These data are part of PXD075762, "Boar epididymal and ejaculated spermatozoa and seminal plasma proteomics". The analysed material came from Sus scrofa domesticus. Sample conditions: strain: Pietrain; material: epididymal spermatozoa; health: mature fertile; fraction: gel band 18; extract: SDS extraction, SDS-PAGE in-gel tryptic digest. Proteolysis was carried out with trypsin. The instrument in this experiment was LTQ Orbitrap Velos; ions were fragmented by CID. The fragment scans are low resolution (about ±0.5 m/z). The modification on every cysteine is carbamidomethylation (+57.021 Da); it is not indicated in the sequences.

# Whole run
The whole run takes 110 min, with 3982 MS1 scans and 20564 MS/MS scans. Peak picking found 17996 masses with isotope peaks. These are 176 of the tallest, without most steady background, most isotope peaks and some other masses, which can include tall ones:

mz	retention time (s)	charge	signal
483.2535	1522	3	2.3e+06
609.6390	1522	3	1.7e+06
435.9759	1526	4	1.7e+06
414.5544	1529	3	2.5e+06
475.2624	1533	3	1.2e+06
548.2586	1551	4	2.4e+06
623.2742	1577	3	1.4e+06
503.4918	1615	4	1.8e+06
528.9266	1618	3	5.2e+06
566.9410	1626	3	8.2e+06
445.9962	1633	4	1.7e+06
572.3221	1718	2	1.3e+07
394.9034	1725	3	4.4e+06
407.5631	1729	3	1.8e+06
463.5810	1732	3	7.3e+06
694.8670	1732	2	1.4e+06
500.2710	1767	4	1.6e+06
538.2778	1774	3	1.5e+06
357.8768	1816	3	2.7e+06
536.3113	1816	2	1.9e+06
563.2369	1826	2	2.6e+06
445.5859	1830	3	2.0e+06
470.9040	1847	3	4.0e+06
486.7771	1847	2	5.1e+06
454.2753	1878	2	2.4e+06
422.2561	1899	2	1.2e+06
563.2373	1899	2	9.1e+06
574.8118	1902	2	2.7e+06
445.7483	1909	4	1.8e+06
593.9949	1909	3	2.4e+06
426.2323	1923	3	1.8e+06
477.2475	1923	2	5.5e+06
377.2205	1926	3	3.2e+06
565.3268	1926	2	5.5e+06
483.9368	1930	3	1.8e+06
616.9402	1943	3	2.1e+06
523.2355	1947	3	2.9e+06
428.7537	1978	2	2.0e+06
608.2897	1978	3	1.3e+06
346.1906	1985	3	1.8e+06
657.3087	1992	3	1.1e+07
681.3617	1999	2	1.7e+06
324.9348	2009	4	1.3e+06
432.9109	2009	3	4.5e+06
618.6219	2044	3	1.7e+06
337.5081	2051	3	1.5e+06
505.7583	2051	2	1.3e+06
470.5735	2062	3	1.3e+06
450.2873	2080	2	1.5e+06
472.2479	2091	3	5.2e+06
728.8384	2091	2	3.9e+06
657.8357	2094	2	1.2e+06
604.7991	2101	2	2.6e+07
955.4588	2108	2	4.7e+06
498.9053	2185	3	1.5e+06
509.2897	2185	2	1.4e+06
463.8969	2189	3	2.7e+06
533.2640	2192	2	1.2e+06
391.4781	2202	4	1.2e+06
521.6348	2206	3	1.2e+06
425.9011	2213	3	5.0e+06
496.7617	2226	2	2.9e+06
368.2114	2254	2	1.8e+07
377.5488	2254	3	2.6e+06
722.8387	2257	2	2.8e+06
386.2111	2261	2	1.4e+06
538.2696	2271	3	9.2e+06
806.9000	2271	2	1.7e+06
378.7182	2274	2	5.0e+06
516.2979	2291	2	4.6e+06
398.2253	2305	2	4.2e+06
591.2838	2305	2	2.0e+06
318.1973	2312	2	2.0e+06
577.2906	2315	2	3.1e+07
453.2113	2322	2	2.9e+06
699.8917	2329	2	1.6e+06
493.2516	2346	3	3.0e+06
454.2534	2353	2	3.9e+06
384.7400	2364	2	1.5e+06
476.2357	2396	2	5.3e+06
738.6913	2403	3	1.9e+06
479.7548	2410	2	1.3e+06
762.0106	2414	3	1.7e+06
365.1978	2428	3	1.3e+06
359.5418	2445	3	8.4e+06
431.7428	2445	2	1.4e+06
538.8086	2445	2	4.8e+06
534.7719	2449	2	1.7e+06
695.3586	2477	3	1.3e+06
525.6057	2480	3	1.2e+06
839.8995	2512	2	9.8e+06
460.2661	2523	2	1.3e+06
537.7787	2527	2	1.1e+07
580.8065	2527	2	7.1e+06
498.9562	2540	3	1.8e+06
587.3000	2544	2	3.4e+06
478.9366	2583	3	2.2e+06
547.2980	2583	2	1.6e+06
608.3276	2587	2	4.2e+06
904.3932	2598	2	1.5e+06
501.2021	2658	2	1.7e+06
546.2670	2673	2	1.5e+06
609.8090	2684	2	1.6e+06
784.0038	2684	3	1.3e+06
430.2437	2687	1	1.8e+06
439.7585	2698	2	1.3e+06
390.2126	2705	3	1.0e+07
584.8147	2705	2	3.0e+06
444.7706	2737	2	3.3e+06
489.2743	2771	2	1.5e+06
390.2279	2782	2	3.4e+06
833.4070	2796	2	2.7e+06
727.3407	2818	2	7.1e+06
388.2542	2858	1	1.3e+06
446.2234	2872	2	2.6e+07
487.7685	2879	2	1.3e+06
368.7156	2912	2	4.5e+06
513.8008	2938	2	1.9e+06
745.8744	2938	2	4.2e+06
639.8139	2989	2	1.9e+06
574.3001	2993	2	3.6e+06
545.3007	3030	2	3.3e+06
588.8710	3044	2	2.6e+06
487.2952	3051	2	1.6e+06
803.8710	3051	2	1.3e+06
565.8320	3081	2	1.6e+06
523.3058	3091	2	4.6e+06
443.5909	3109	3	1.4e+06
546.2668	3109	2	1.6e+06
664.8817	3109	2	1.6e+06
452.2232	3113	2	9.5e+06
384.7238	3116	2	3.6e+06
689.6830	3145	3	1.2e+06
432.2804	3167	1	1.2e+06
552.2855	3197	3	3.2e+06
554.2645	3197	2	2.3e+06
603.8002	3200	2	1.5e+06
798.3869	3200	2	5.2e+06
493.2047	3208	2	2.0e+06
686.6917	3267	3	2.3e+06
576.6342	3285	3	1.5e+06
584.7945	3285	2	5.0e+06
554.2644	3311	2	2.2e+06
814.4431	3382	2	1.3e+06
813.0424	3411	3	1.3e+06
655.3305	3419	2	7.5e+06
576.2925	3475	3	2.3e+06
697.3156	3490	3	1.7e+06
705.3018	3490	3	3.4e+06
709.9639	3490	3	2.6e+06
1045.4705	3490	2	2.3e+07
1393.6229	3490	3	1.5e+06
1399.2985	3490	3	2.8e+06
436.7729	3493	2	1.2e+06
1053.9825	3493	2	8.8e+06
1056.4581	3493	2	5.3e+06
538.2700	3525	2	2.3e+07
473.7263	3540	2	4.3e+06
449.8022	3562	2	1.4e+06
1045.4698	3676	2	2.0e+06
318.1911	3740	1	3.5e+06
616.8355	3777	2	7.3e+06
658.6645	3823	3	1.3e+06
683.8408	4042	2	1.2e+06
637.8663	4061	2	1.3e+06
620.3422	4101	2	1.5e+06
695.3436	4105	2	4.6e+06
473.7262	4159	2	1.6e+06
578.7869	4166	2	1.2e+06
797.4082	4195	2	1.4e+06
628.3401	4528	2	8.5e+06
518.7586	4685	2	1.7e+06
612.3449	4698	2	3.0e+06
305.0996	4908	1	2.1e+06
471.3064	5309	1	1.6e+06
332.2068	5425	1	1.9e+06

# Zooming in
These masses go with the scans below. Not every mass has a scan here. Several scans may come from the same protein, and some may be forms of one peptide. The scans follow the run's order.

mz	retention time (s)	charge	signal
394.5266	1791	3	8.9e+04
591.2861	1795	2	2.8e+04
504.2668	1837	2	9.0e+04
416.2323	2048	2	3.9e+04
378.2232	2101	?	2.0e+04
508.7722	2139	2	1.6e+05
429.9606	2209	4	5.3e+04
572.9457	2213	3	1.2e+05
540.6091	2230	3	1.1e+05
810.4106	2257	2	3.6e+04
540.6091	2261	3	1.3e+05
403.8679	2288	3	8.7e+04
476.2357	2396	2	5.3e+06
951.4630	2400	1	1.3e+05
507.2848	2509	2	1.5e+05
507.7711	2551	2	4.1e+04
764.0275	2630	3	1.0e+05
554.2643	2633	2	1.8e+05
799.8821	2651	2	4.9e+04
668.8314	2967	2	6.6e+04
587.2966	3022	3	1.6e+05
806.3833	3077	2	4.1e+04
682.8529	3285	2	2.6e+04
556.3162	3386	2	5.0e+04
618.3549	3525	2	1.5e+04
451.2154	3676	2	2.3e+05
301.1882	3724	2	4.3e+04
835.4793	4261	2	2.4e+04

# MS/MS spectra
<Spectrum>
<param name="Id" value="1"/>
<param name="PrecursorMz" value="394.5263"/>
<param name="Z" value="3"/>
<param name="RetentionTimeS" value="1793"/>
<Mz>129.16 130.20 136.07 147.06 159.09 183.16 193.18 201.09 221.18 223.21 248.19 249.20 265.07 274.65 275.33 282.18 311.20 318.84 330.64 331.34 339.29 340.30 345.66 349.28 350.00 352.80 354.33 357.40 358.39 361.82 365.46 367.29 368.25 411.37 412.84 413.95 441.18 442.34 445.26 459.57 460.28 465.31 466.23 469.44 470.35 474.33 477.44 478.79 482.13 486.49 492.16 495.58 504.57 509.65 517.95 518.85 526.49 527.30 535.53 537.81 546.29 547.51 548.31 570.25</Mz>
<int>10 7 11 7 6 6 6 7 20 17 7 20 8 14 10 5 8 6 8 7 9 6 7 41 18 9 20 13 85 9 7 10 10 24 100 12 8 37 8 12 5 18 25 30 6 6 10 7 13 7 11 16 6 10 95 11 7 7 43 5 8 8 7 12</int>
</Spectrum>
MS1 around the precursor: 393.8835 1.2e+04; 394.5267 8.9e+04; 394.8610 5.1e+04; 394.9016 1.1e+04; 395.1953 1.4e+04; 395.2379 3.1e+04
Putative IDs:
- M(ox)PLFEHYTK | 0.99
From: Cytosol aminopeptidase (LAP3, P28839)
What each peak is: 136.07 (imm Y), 147.06 (y_1+), 248.19 (y_2+), 274.65 (y_4++), 339.29 (y_5++), 358.39 (b_3+), 411.37 (y_3+), 412.84 (y_6++), 469.44 (y_7++), 517.95 (y_8++)

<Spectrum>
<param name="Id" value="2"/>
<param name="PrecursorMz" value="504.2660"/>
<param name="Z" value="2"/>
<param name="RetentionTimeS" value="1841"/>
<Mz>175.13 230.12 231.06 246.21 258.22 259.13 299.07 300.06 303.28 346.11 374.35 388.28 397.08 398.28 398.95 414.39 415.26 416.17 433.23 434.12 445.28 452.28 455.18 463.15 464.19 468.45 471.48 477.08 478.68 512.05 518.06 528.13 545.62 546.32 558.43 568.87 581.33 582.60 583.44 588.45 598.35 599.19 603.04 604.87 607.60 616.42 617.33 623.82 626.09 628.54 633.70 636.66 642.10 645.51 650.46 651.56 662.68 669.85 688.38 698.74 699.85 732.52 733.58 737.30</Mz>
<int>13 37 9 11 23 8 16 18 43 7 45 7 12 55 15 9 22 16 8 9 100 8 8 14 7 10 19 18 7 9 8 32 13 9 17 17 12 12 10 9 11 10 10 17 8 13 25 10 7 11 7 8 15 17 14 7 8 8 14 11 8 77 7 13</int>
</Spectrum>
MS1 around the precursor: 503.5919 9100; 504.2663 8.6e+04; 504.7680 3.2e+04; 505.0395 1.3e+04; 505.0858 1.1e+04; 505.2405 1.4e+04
Putative IDs:
- QFSSLAAGAR | 0.99
From: Adenylate kinase 8 (AK8, A0A4X1T4U3)
What each peak is: 175.13 (y_1+), 246.21 (y_2+), 258.22 (b_2-H2O+), 303.28 (y_3+), 346.11 (b_3-NH3+), 374.35 (y_4+), 433.23 (b_4-NH3+), 445.28 (y_5+), 546.32 (b_5-NH3+), 558.43 (y_6+), 616.42 (b_6-H2O+), 645.51 (y_7+), 688.38 (b_7-NH3+), 732.52 (y_8+), 733.58 (y_8+ M+1)

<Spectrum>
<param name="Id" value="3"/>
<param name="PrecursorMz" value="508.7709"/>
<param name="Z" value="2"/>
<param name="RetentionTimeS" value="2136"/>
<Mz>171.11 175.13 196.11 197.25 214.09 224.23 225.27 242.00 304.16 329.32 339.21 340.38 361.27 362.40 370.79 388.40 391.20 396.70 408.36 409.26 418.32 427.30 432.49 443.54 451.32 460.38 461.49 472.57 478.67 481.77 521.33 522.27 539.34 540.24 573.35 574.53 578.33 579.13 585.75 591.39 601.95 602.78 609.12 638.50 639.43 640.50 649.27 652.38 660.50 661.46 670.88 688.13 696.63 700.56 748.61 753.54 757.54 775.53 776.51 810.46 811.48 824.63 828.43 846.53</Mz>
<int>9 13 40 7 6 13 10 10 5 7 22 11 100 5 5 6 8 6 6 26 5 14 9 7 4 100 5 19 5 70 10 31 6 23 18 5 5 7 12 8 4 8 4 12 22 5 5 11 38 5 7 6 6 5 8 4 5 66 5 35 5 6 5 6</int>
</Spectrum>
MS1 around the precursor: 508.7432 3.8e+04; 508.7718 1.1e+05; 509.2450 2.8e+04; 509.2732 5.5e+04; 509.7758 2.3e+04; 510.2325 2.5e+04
Putative IDs:
- QLDSIVGER | 0.98
From: Keratin, type II cytoskeletal 6A (KRT6A, P02538, Homo sapiens) (or a close relative), a common contaminant
What each peak is: 175.13 (y_1+), 224.23 (b_2-H2O+), 242.00 (b_2+), 304.16 (y_2+), 329.32 (a_3+), 339.21 (b_3-H2O+), 361.27 (y_3+), 362.40 (y_3+ M+1), 427.30 (b_4-NH3+), 460.38 (y_4+), 461.49 (y_4+ M+1), 539.34 (b_5-H2O+), 540.24 (b_5-NH3+), 573.35 (y_5+), 574.53 (y_5+ M+1), 638.50 (b_6-H2O+), 639.43 (b_6-NH3+), 640.50 (b_6-NH3+ M+1), 660.50 (y_6+), 661.46 (y_6+ M+1), 757.54 (y_7-H2O+), 775.53 (y_7+), 776.51 (y_7+ M+1), 824.63 (b_8-H2O+)

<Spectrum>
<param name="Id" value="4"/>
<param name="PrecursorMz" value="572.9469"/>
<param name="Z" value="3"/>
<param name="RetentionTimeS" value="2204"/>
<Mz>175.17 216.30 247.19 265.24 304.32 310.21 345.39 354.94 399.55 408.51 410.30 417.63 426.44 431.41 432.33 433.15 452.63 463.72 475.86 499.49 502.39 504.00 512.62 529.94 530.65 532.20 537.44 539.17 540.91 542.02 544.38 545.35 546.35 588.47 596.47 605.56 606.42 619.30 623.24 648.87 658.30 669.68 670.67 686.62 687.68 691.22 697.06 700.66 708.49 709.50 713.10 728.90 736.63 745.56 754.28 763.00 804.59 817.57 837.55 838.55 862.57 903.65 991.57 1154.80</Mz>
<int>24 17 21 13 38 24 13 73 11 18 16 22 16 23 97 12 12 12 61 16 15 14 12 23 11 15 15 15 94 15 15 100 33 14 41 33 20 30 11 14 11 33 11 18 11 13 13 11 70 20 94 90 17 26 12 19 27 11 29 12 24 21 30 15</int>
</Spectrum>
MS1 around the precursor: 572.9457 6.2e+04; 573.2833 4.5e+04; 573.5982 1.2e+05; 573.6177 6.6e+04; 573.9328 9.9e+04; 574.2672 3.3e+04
Putative IDs:
- EYSKEGWEYLKER | 0.99
From: MICOS complex subunit MIC13 (MICOS13, A1XQR7)
What each peak is: 175.17 (y_1+), 265.24 (a_2+), 304.32 (y_2+), 354.94 (y_5++), 432.33 (y_3+), 433.15 (y_3+ M+1), 475.86 (y_11+++), 512.62 (y_7++), 540.91 (y_8++), 545.35 (y_4+), 546.35 (y_4+ M+1), 596.47 (y_9-H2O++), 605.56 (y_9++), 619.30 (b_5-H2O+), 669.68 (y_10++), 708.49 (y_5+), 709.50 (y_5+ M+1), 713.10 (y_11++), 763.00 (b_12-H2O++), 837.55 (y_6+), 838.55 (y_6+ M+1)

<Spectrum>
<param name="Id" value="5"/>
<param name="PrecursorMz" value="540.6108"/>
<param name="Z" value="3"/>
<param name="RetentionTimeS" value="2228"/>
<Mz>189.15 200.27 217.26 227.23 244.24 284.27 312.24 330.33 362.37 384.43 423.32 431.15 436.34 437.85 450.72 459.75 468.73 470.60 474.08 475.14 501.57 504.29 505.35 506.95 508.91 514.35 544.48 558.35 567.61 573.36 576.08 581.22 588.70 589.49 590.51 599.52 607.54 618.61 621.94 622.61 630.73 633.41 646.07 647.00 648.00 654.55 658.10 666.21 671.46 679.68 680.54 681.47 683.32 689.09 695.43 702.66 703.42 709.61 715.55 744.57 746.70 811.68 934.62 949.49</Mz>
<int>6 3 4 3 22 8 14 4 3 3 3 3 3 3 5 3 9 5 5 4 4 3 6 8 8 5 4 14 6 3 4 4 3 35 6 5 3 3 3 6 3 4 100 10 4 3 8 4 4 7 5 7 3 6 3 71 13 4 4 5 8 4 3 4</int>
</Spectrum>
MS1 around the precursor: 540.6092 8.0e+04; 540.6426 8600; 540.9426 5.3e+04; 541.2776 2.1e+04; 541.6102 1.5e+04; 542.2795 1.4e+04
Putative IDs:
- DTIICAM(ox)KIAQDPK | 0.99
From: Sperm acrosome membrane-associated protein 3 (SPACA3, A0A8D0NQ40)
What each peak is: 189.15 (a_2+), 244.24 (y_2+), 312.24 (b_3-H2O+), 468.73 (y_12+++), 558.35 (y_5+), 589.49 (y_10++), 646.07 (y_11++), 671.46 (y_6+), 702.66 (y_12++), 949.49 (b_8+)

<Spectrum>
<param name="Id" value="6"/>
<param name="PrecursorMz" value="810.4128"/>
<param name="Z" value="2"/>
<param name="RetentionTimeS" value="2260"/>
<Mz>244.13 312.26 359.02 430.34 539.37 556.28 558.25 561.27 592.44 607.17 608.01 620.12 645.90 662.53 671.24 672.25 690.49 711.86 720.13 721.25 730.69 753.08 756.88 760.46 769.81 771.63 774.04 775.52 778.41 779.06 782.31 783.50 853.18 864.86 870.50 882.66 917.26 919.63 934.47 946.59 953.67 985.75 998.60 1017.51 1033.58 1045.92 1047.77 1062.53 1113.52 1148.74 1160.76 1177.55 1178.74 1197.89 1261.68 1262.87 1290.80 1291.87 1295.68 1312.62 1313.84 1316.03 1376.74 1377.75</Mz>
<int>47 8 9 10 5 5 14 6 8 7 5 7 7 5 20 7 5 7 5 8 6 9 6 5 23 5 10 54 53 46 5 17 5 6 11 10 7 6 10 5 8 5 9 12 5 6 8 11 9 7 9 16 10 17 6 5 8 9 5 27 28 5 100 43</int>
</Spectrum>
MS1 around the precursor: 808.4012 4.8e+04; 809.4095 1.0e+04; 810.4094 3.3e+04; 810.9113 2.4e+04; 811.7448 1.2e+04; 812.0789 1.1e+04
Same neutral mass as scan 5, in a different charge state. The peaks in common include scan 5's y_2+, y_5+, y_6+ and y_11++.
Putative IDs:
- DTIICAM(ox)KIAQDPK | 0.99
From: Sperm acrosome membrane-associated protein 3 (SPACA3, A0A8D0NQ40)
What each peak is: 244.13 (y_2+), 312.26 (b_3-H2O+), 359.02 (y_3+), 558.25 (y_5+), 645.90 (y_11++), 671.24 (y_6+), 672.25 (y_6+ M+1), 753.08 (y_13++), 782.31 (y_7-NH3+), 946.59 (y_8+), 1017.51 (y_9+), 1062.53 (b_9+), 1177.55 (y_10+), 1178.74 (y_10+ M+1), 1261.68 (b_11+), 1262.87 (b_11+ M+1), 1376.74 (b_12+), 1377.75 (b_12+ M+1)

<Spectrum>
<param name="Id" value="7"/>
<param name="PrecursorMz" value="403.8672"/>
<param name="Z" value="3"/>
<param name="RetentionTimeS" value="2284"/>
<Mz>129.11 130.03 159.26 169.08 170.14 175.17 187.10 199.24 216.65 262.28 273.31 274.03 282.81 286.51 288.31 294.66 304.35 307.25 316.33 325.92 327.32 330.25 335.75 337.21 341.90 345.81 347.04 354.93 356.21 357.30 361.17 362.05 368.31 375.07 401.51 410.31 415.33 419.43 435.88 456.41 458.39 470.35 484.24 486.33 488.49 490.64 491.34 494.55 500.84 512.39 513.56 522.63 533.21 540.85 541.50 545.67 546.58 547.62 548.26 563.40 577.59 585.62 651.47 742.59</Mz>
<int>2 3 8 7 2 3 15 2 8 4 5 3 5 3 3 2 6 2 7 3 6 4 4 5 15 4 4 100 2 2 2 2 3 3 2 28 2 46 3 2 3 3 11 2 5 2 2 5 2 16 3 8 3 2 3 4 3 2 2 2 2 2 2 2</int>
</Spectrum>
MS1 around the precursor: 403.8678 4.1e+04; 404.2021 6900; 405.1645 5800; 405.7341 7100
Compared with scan 4, this peptide measures about 507.24 Da lighter. Recurring here: scan 4's y_1+, y_2+, y_5++ and y_7++.
Putative IDs:
- EGWEYLKER | 0.99
From: MICOS complex subunit MIC13 (MICOS13, A1XQR7)
What each peak is: 175.17 (y_1+), 187.10 (b_2+), 304.35 (y_2+), 341.90 (y_7+++), 354.93 (y_5++), 410.31 (y_6-H2O++), 419.43 (y_6++), 484.24 (b_4-H2O+), 512.39 (y_7++)

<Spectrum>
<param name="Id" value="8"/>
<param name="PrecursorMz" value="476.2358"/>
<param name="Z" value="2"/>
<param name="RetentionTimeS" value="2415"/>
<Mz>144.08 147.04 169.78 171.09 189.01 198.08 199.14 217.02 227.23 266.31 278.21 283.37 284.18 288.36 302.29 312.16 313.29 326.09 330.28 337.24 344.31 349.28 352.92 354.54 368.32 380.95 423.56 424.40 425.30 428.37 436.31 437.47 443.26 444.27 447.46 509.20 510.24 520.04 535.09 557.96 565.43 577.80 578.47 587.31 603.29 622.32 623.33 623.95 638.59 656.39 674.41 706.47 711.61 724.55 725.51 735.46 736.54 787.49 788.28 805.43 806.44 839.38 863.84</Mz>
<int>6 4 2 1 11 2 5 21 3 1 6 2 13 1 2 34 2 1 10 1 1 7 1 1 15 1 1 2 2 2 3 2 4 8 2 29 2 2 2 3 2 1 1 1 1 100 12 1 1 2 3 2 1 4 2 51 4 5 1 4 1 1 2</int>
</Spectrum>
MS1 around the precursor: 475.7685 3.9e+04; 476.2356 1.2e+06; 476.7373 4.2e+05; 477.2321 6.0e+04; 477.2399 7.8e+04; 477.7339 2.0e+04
Compared with scan 6, this peptide measures about 668.35 Da lighter. Moved by the same mass: that scan's y_8+ to 278.21 (y_2+ here), y_9+ to 349.28 (y_3+ here), y_10+ to 509.20 (y_4+ here).
Putative IDs:
- DTIICAMK | 0.99
From: Sperm acrosome membrane-associated protein 3 (SPACA3, A0A8D0NQ40)
What each peak is: 147.04 (y_1+), 189.01 (a_2+), 199.14 (b_2-H2O+), 217.02 (b_2+), 278.21 (y_2+), 302.29 (a_3+), 330.28 (b_3+), 349.28 (y_3+), 368.32 (y_6++), 443.26 (b_4+), 509.20 (y_4+), 510.24 (y_4+ M+1), 622.32 (y_5+), 623.33 (y_5+ M+1), 674.41 (b_6+), 735.46 (y_6+), 736.54 (y_6+ M+1), 787.49 (b_7-H2O+), 805.43 (b_7+), 806.44 (b_7+ M+1)

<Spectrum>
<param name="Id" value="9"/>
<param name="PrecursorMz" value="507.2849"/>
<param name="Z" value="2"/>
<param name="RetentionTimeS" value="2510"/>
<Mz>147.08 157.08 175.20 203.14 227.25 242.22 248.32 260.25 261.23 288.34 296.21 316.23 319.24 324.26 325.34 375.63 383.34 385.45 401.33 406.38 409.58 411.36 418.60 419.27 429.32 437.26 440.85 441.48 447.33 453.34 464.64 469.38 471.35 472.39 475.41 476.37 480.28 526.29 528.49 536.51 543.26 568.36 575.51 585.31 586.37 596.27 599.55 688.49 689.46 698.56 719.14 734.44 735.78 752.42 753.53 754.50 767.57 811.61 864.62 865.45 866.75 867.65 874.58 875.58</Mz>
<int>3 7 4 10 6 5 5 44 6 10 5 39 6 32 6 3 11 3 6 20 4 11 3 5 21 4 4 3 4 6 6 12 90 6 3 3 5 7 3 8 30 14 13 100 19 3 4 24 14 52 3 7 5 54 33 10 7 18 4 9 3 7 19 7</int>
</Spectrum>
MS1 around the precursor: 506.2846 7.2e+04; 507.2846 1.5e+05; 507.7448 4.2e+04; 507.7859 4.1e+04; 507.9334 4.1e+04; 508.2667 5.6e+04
Putative IDs:
- SDLLNPNLK | 0.99
From: Sperm acrosome membrane-associated protein 3 (SPACA3, A0A8D0NQ40)
What each peak is: 147.08 (y_1+), 175.20 (a_2+), 203.14 (b_2+), 242.22 (y_2-H2O+), 260.25 (y_2+), 288.34 (a_3+), 316.23 (b_3+), 401.33 (a_4+), 406.38 (y_7++), 411.36 (b_4-H2O+), 429.32 (b_4+), 453.34 (y_4-H2O+), 471.35 (y_4+), 472.39 (y_4+ M+1), 526.29 (b_5-NH3+), 543.26 (b_5+), 568.36 (y_5-NH3+), 585.31 (y_5+), 586.37 (y_5+ M+1), 698.56 (y_6+), 811.61 (y_7+), 867.65 (b_8+)

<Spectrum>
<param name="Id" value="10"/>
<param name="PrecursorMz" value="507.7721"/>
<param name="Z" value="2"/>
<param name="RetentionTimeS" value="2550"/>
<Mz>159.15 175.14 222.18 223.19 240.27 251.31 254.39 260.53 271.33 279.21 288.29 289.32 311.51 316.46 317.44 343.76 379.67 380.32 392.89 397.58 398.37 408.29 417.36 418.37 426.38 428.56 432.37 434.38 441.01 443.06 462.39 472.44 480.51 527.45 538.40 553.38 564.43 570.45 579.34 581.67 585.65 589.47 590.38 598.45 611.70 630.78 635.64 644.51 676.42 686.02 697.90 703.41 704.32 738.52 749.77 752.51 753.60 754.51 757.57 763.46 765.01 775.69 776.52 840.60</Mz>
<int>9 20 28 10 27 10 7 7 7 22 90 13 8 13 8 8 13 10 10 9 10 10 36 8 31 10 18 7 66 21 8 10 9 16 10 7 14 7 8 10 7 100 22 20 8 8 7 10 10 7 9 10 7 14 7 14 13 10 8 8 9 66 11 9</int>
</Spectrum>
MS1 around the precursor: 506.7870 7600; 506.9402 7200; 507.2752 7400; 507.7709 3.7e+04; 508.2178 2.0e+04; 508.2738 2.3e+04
Putative IDs:
- (pyro)-QKWTAELR | 0.99
From: Schlafen like 1 (A0A4X1W6J4)
What each peak is: 159.15 (imm W), 175.14 (y_1+), 222.18 (b_2-H2O+), 240.27 (b_2+), 271.33 (y_2-NH3+), 288.29 (y_2+), 398.37 (a_3+), 408.29 (b_3-H2O+), 417.36 (y_3+), 418.37 (y_3+ M+1), 426.38 (b_3+), 527.45 (b_4+), 570.45 (a_5+), 589.47 (y_5+), 590.38 (y_5+ M+1), 598.45 (b_5+), 757.57 (y_6-H2O+), 775.69 (y_6+), 776.52 (y_6+ M+1), 840.60 (b_7+)

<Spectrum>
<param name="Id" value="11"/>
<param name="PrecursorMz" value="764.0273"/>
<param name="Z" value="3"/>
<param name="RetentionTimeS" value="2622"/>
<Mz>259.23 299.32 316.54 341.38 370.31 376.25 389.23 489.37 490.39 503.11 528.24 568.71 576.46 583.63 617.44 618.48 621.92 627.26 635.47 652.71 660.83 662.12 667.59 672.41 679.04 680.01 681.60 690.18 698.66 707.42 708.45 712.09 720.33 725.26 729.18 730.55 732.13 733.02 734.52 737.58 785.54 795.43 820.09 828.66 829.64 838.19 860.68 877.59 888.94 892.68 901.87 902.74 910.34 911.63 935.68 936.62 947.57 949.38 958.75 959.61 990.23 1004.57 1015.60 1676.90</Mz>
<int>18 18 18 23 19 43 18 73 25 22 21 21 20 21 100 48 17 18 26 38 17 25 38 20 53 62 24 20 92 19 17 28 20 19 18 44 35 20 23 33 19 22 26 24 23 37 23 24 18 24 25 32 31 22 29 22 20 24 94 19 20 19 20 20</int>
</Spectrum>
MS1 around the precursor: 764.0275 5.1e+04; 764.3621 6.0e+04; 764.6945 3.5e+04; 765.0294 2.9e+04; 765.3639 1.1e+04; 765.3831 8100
Putative IDs:
- TAAVDHEADGSTNSGIFQINSR | 0.98
From: Sperm acrosome membrane-associated protein 3 (SPACA3, A0A8D0NQ40)
What each peak is: 376.25 (y_3+), 489.37 (y_4+), 490.39 (y_4+ M+1), 617.44 (y_5+), 618.48 (y_5+ M+1), 635.47 (b_13++), 679.04 (b_14++), 707.42 (b_15++), 730.55 (y_21+++), 795.43 (b_8+), 828.66 (b_17-H2O++), 877.59 (y_7+), 901.87 (b_18++), 910.34 (b_9+), 1004.57 (y_9-NH3+)

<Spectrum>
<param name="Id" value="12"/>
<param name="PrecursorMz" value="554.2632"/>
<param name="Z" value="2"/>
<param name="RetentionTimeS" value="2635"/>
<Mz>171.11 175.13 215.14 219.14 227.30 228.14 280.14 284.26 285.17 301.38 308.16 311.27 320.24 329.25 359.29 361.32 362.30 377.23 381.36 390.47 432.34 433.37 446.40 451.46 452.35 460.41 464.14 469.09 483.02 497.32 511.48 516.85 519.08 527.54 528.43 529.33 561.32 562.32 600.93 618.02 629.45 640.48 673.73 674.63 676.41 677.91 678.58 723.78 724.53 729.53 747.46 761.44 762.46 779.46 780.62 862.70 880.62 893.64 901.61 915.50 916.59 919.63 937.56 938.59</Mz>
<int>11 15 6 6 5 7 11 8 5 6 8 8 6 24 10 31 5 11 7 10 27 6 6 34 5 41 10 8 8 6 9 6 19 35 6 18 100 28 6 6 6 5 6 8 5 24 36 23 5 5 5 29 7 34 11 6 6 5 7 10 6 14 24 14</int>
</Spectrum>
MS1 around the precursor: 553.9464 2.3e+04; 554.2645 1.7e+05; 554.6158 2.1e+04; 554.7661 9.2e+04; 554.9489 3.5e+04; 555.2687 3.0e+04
Putative IDs:
- ARTMSEQER | 0.95
From: poly(A)-specific ribonuclease (CNOT6, F1S5Q4)
What each peak is: 175.13 (y_1+), 228.14 (b_2+), 301.38 (a_3+), 311.27 (b_3-H2O+), 329.25 (b_3+), 390.47 (y_6++), 432.34 (y_3+), 433.37 (y_3+ M+1), 460.41 (b_4+), 519.08 (y_8++), 529.33 (b_5-H2O+), 561.32 (y_4+), 562.32 (y_4+ M+1), 676.41 (b_6+), 761.44 (y_6-H2O+), 779.46 (y_6+), 780.62 (y_6+ M+1), 915.50 (b_8-H2O+)

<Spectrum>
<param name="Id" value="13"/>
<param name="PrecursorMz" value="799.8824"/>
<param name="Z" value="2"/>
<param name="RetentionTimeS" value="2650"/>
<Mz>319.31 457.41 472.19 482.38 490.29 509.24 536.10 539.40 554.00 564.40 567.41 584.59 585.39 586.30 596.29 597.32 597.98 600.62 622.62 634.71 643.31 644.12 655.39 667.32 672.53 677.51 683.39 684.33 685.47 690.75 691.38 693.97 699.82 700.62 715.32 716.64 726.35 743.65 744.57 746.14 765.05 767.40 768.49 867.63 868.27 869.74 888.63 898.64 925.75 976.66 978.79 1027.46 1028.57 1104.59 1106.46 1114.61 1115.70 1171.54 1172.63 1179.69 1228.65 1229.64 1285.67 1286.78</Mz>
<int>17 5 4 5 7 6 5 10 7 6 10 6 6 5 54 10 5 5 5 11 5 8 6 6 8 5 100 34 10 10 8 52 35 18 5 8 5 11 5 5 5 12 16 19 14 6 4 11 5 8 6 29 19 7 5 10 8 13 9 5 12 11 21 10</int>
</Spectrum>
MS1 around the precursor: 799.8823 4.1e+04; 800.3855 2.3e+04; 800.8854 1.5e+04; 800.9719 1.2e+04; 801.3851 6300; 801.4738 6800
Putative IDs:
- ISIGGGSCAISGGYGSR | 0.99
From: Keratin, type II cytoskeletal 6A (KRT6A, P02538, Homo sapiens) (or a close relative), a common contaminant
What each peak is: 319.31 (y_3+), 457.41 (a_6+), 482.38 (y_4+), 539.40 (y_5+), 596.29 (y_6+), 597.32 (y_6+ M+1), 643.31 (y_14++), 683.39 (y_7+), 684.33 (y_7+ M+1), 699.82 (y_15++), 743.65 (y_16++), 867.63 (y_9+), 888.63 (a_10+), 898.64 (b_10-H2O+), 1027.46 (y_10+), 1028.57 (y_10+ M+1), 1114.61 (y_11+), 1115.70 (y_11+ M+1), 1171.54 (y_12+), 1172.63 (y_12+ M+1), 1228.65 (y_13+), 1229.64 (y_13+ M+1), 1285.67 (y_14+), 1286.78 (y_14+ M+1)

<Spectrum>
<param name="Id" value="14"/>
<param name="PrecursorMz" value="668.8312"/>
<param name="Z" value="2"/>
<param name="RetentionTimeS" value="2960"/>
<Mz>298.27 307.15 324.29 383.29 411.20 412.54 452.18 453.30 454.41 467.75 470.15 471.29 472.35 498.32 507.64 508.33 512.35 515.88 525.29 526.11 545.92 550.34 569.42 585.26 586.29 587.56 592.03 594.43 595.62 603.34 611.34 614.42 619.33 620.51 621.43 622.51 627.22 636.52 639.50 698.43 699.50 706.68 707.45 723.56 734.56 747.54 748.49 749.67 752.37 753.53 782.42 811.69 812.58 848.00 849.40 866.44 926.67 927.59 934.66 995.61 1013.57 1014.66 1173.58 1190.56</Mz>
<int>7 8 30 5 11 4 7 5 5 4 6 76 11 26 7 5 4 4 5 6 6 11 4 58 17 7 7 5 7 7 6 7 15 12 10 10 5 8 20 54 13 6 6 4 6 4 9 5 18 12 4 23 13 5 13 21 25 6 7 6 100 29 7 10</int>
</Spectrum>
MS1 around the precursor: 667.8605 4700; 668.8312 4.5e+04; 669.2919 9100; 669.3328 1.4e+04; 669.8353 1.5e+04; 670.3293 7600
Compared with scan 9, this peptide measures about 323.09 Da heavier. Recurring here: that scan's y_4+, y_5+, y_6+ and y_7+. Moved by the same mass: that scan's b_2+ to 526.11 (b_4+ here), b_4+ to 752.37 (b_6+ here), b_5+ to 866.44 (b_7+ here), b_8+ to 1190.56 (b_10+ here).
Putative IDs:
- YCSDLLNPNLK | 0.99
From: Sperm acrosome membrane-associated protein 3 (SPACA3, A0A8D0NQ40)
What each peak is: 307.15 (b_2-NH3+), 324.29 (b_2+), 383.29 (a_3+), 411.20 (b_3+), 471.29 (y_4+), 472.35 (y_4+ M+1), 498.32 (y_9-H2O++ or a_4+), 508.33 (b_4-H2O+), 526.11 (b_4+), 585.26 (y_5+), 586.29 (y_5+ M+1), 611.34 (a_5+), 698.43 (y_6+), 699.50 (y_6+ M+1), 752.37 (b_6+), 811.69 (y_7+), 812.58 (y_7+ M+1), 849.40 (b_7-NH3+), 866.44 (b_7+), 926.67 (y_8+), 927.59 (y_8+ M+1), 995.61 (y_9-H2O+), 1013.57 (y_9+), 1014.66 (y_9+ M+1), 1190.56 (b_10+)

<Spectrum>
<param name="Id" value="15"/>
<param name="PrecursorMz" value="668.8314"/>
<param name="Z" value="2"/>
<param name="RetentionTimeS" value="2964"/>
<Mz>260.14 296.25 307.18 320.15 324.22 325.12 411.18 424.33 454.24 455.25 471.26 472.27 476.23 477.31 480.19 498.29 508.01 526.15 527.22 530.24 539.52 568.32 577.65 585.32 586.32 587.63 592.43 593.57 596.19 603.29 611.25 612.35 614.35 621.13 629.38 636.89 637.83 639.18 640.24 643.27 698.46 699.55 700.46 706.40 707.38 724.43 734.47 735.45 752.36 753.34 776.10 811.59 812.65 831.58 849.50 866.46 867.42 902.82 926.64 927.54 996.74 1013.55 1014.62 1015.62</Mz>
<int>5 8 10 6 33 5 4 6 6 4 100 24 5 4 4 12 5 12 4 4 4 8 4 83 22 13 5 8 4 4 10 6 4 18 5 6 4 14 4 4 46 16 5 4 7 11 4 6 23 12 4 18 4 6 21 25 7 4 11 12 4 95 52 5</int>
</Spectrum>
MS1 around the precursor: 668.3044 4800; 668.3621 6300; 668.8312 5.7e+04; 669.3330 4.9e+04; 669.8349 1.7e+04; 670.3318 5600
Same precursor as scan 14 and at about the same time. The peaks in common include that scan's b_6+, b_7+, y_4+, y_5+, y_6+, y_7+, y_8+ and y_9+.
Putative IDs:
- YCSDLLNPNLK | 0.99
From: Sperm acrosome membrane-associated protein 3 (SPACA3, A0A8D0NQ40)
What each peak is: 260.14 (y_2+), 296.25 (a_2+), 324.22 (b_2+), 411.18 (b_3+), 454.24 (y_4-NH3+), 471.26 (y_4+), 472.27 (y_4+ M+1), 498.29 (a_4+ or y_9-H2O++), 526.15 (b_4+), 527.22 (b_4+ M+1), 568.32 (y_5-NH3+), 585.32 (y_5+), 586.32 (y_5+ M+1), 587.63 (y_10++), 611.25 (a_5+), 621.13 (b_5-H2O+), 639.18 (b_5+), 640.24 (b_5+ M+1), 698.46 (y_6+), 699.55 (y_6+ M+1), 724.43 (a_6+), 734.47 (b_6-H2O+), 752.36 (b_6+), 753.34 (b_6+ M+1), 811.59 (y_7+), 812.65 (y_7+ M+1), 849.50 (b_7-NH3+), 866.46 (b_7+), 867.42 (b_7+ M+1), 926.64 (y_8+), 1013.55 (y_9+), 1014.62 (y_9+ M+1)

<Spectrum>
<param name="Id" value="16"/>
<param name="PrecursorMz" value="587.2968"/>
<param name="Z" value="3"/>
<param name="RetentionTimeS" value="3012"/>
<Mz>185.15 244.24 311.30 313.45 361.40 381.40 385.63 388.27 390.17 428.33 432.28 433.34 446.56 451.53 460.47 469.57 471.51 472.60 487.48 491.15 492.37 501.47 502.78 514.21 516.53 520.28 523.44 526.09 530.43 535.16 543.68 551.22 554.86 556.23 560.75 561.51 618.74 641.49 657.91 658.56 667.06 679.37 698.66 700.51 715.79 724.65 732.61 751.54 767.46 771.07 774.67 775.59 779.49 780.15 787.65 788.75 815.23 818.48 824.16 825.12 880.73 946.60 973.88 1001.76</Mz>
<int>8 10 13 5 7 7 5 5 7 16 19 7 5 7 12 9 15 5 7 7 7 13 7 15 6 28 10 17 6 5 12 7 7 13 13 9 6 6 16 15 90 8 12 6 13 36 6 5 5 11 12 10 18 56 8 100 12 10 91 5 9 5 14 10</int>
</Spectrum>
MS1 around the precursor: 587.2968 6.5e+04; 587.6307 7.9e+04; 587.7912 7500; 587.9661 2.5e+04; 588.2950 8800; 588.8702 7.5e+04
Putative IDs:
- IAQDPKGLGTW(diox)EAWR | 0.90
From: Sperm acrosome membrane-associated protein 3 (SPACA3, A0A8D0NQ40)
What each peak is: 185.15 (b_2+), 313.45 (b_3+), 361.40 (y_2+), 428.33 (b_4+), 432.28 (y_3+), 433.34 (y_3+ M+1), 460.47 (y_7-H2O++), 469.57 (y_7++), 526.09 (y_8++ or y_13+++), 618.74 (y_10++), 667.06 (y_11++), 700.51 (b_13++), 724.65 (y_12++), 779.49 (y_5+), 788.75 (y_13++), 824.16 (y_14++), 880.73 (b_9+ or y_6+)

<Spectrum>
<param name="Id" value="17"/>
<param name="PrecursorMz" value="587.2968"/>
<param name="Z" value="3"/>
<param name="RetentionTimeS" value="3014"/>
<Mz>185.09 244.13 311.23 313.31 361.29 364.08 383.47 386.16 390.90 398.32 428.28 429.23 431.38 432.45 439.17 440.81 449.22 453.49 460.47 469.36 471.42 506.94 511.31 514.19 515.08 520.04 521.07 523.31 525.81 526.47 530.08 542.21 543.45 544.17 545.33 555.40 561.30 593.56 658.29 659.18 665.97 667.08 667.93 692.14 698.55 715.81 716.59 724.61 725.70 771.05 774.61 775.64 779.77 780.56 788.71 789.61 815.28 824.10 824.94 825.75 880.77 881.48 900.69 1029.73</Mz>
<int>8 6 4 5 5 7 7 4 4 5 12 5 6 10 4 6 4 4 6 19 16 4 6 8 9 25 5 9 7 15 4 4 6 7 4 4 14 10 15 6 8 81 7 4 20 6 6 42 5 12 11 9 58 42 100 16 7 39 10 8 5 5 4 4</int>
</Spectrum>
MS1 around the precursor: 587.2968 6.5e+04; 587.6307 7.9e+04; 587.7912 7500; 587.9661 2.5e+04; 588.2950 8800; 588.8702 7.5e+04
Same precursor as scan 16 and at about the same time. Shared peaks include that scan's b_3+, b_4+, y_2+, y_7++, y_11++, y_12++, y_13++ and y_14++.
Putative IDs:
- IAQDPKGLGTW(diox)EAWR | 0.90
From: Sperm acrosome membrane-associated protein 3 (SPACA3, A0A8D0NQ40)
What each peak is: 185.09 (b_2+), 313.31 (b_3+), 361.29 (y_2+), 428.28 (b_4+), 432.45 (y_3+ or b_9-NH3++), 469.36 (y_7++), 525.81 (y_8++), 561.30 (y_4+), 658.29 (y_11-H2O++ or y_11-NH3++), 667.08 (y_11++), 724.61 (y_12++), 788.71 (y_13++), 824.10 (y_14++)

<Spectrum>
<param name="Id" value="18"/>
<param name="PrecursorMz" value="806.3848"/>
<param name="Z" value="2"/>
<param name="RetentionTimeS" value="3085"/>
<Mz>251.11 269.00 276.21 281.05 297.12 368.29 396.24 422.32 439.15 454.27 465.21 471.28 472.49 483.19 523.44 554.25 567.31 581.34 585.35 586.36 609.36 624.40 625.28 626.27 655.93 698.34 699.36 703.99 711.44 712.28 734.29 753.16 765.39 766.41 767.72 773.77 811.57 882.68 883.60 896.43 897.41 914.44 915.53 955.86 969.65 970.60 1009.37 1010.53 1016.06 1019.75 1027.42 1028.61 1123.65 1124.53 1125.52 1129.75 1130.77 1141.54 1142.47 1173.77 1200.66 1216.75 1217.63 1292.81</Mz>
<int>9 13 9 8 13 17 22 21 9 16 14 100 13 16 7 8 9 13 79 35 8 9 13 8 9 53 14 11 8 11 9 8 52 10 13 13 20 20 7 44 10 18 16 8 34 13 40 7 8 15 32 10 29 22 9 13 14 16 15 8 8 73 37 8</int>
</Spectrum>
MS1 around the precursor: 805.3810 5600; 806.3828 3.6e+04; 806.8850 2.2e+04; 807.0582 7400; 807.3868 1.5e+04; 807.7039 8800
Relative to scan 15, the neutral mass is about 275.11 Da heavier. Recurring here: scan 15's y_4+, y_5+, y_6+ and y_7+. Moved by the same mass: that scan's b_5+ to 914.44 (b_7+ here), b_6+ to 1027.42 (b_8+ here), b_7+ to 1141.54 (b_9+ here).
Putative IDs:
- QM(ox)YCSDLLNPNLK | 0.90
From: Sperm acrosome membrane-associated protein 3 (SPACA3, A0A8D0NQ40)
What each peak is: 276.21 (b_2+), 422.32 (b_3-NH3+), 439.15 (b_3+), 454.27 (y_4-NH3+), 471.28 (y_4+), 567.31 (y_5-H2O+), 581.34 (b_4-H2O+), 585.35 (y_5+), 586.36 (y_5+ M+1), 698.34 (y_6+), 699.36 (y_6+ M+1), 811.57 (y_7+), 896.43 (b_7-H2O+), 897.41 (b_7-H2O+ M+1), 914.44 (b_7+), 1009.37 (b_8-H2O+), 1027.42 (b_8+), 1028.61 (b_8+ M+1), 1141.54 (b_9+), 1173.77 (y_10+)

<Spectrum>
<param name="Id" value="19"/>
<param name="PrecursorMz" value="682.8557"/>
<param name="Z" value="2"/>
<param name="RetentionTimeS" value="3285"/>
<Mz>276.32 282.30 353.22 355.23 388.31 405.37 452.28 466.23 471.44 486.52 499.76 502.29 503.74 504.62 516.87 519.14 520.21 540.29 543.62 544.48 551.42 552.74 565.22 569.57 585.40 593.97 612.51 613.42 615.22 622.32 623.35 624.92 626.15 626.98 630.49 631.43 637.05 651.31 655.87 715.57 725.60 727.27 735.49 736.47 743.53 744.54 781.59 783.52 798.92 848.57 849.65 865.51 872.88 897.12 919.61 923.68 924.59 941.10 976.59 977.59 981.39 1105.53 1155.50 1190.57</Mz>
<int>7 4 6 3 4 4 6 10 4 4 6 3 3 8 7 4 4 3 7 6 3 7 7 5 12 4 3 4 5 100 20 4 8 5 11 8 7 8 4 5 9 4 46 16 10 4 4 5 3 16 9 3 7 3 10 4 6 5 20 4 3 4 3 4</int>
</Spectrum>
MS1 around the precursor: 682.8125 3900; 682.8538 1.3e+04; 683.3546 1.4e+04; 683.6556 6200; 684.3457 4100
Putative IDs:
- LFQGALLGCETR | 0.99
From: Schlafen like 1 (A0A4X1W6J4)
What each peak is: 276.32 (y_2+), 388.31 (y_3-NH3+), 405.37 (y_3+), 565.22 (y_4+), 612.51 (b_6-H2O+), 613.42 (b_6-NH3+), 622.32 (y_5+), 623.35 (y_5+ M+1), 630.49 (b_6+), 715.57 (a_7+), 725.60 (b_7-H2O+), 735.49 (y_6+), 736.47 (y_6+ M+1), 743.53 (b_7+), 744.54 (b_7+ M+1), 783.52 (b_8-NH3+), 848.57 (y_7+), 849.65 (y_7+ M+1), 919.61 (y_8+), 976.59 (y_9+), 977.59 (y_9+ M+1)

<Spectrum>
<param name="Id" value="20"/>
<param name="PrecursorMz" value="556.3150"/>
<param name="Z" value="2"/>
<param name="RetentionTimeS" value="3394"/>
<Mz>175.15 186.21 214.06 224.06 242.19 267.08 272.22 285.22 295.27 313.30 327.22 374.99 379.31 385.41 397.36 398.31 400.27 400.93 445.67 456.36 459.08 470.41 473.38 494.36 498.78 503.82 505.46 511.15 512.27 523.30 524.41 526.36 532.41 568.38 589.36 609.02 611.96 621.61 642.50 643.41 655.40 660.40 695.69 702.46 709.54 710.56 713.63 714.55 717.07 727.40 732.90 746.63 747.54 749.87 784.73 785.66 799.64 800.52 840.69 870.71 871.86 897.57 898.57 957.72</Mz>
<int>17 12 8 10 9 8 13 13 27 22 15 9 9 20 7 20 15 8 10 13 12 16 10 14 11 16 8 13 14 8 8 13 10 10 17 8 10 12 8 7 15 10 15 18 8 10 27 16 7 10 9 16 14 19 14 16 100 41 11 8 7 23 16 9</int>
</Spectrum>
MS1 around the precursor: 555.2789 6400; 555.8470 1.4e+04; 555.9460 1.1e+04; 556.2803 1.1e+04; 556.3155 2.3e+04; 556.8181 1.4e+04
Putative IDs:
- GPSAPLGFIPR | 0.99
From: Chordin-like protein 2 isoform 1 (A0A480JPF6)
What each peak is: 175.15 (y_1+), 214.06 (a_3+), 224.06 (b_3-H2O+), 242.19 (b_3+), 272.22 (y_2+), 285.22 (a_4+), 295.27 (b_4-H2O+ or y_5++), 313.30 (b_4+), 385.41 (y_3+), 523.30 (b_6+), 532.41 (y_4+), 589.36 (y_5+), 702.46 (y_6+), 709.54 (b_8-H2O+), 727.40 (b_8+), 799.64 (y_7+), 800.52 (y_7+ M+1), 840.69 (b_9+), 870.71 (y_8+), 957.72 (y_9+)

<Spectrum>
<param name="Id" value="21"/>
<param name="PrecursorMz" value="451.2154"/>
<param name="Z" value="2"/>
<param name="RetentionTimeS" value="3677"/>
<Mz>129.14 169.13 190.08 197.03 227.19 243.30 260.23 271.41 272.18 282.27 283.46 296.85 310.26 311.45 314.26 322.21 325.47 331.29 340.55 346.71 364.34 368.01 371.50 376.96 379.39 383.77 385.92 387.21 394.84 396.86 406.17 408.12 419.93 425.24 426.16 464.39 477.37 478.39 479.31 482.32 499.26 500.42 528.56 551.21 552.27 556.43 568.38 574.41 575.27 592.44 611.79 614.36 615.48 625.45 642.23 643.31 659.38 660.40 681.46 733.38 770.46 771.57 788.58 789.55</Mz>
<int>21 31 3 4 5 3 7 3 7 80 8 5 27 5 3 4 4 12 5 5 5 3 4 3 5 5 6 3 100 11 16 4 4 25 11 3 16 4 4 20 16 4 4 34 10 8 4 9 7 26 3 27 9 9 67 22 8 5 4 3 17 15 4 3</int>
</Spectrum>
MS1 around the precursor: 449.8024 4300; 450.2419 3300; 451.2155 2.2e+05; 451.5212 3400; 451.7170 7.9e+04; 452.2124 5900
Putative IDs: none found

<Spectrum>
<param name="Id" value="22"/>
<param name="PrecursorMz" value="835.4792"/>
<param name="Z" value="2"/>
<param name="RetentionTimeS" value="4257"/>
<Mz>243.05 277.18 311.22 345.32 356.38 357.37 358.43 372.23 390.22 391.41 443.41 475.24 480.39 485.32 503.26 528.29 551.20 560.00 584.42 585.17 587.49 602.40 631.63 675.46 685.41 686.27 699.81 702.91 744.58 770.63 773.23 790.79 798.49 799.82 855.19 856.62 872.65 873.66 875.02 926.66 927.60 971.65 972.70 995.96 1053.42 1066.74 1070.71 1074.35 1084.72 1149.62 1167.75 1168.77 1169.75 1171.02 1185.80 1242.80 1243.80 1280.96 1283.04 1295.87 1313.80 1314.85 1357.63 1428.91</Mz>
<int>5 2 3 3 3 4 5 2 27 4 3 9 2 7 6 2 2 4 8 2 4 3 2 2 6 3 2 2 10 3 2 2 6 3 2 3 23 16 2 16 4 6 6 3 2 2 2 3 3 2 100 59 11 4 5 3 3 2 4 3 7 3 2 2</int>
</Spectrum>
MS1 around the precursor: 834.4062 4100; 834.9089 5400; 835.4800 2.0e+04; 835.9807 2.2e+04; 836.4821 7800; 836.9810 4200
Putative IDs:
- LEFIPVVGASATGAPLK | 0.99
From: Schlafen like 1 (A0A4X1W6J4)
What each peak is: 357.37 (y_3+), 372.23 (b_3-H2O+), 390.22 (b_3+), 391.41 (b_3+ M+1), 475.24 (a_4+), 503.26 (b_4+), 584.42 (y_13++), 744.58 (y_8+), 770.63 (a_7+), 872.65 (y_10+), 873.66 (y_10+ M+1), 926.66 (b_9+), 927.60 (b_9+ M+1), 971.65 (y_11+), 1066.74 (b_11-H2O+), 1070.71 (y_12+), 1084.72 (b_11+), 1149.62 (y_13-H2O+), 1167.75 (y_13+), 1168.77 (y_13+ M+1), 1185.80 (b_12+), 1242.80 (b_13+), 1280.96 (y_14+), 1295.87 (b_14-H2O+), 1313.80 (b_14+), 1314.85 (b_14+ M+1)

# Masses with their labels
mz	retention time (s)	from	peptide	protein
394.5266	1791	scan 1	M(ox)PLFEHYTK	LAP3
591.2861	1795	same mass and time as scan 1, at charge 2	M(ox)PLFEHYTK	LAP3
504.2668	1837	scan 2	QFSSLAAGAR	AK8
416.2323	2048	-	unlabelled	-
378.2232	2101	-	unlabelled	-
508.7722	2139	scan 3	QLDSIVGER	KRT6A of Homo sapiens (or a close relative), a contaminant
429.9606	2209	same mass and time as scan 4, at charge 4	EYSKEGWEYLKER	MICOS13
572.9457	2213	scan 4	EYSKEGWEYLKER	MICOS13
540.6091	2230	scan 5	DTIICAM(ox)KIAQDPK	SPACA3
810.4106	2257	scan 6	DTIICAM(ox)KIAQDPK	SPACA3
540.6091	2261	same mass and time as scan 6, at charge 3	DTIICAM(ox)KIAQDPK	SPACA3
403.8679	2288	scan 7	EGWEYLKER	MICOS13
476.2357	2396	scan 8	DTIICAMK	SPACA3
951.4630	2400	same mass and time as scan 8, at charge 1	DTIICAMK	SPACA3
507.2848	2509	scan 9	SDLLNPNLK	SPACA3
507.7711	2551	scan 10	(pyro)-QKWTAELR	Schlafen like 1 (A0A4X1W6J4)
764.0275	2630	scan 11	TAAVDHEADGSTNSGIFQINSR	SPACA3
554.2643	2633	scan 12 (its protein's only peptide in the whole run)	ARTMSEQER	CNOT6 (rests on one peptide)
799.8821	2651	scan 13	ISIGGGSCAISGGYGSR	KRT6A of Homo sapiens (or a close relative), a contaminant
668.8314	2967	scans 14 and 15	YCSDLLNPNLK	SPACA3
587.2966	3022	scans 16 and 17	IAQDPKGLGTW(diox)EAWR	SPACA3
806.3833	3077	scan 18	QM(ox)YCSDLLNPNLK	SPACA3
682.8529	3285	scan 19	LFQGALLGCETR	Schlafen like 1 (A0A4X1W6J4)
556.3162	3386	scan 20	GPSAPLGFIPR	Chordin-like protein 2 isoform 1 (A0A480JPF6)
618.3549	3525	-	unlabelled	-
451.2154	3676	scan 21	unlabelled	-
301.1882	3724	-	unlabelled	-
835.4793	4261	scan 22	LEFIPVVGASATGAPLK	Schlafen like 1 (A0A4X1W6J4)

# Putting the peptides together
- Scans 3 and 13: 2 peptides of Keratin, type II cytoskeletal 6A (KRT6A, P02538, Homo sapiens), a common contaminant. These scans cover residues 70-86 and 224-232 of its 564 residues.
- Scans 4 and 7: 2 peptides of MICOS complex subunit MIC13 (MICOS13, A1XQR7). These scans cover residues 104-116 of its 118 residues.
- Scans 5, 6, 8, 9, 11, 14, 15, 16, 17 and 18: 7 peptides of Sperm acrosome membrane-associated protein 3 (SPACA3, A0A8D0NQ40). These scans cover residues 75-96 and 111-146 of its 163 residues.
- Scans 10, 19 and 22: 3 peptides of Schlafen like 1 (A0A4X1W6J4). These scans cover residues 210-221, 301-317 and 365-372 of its 405 residues.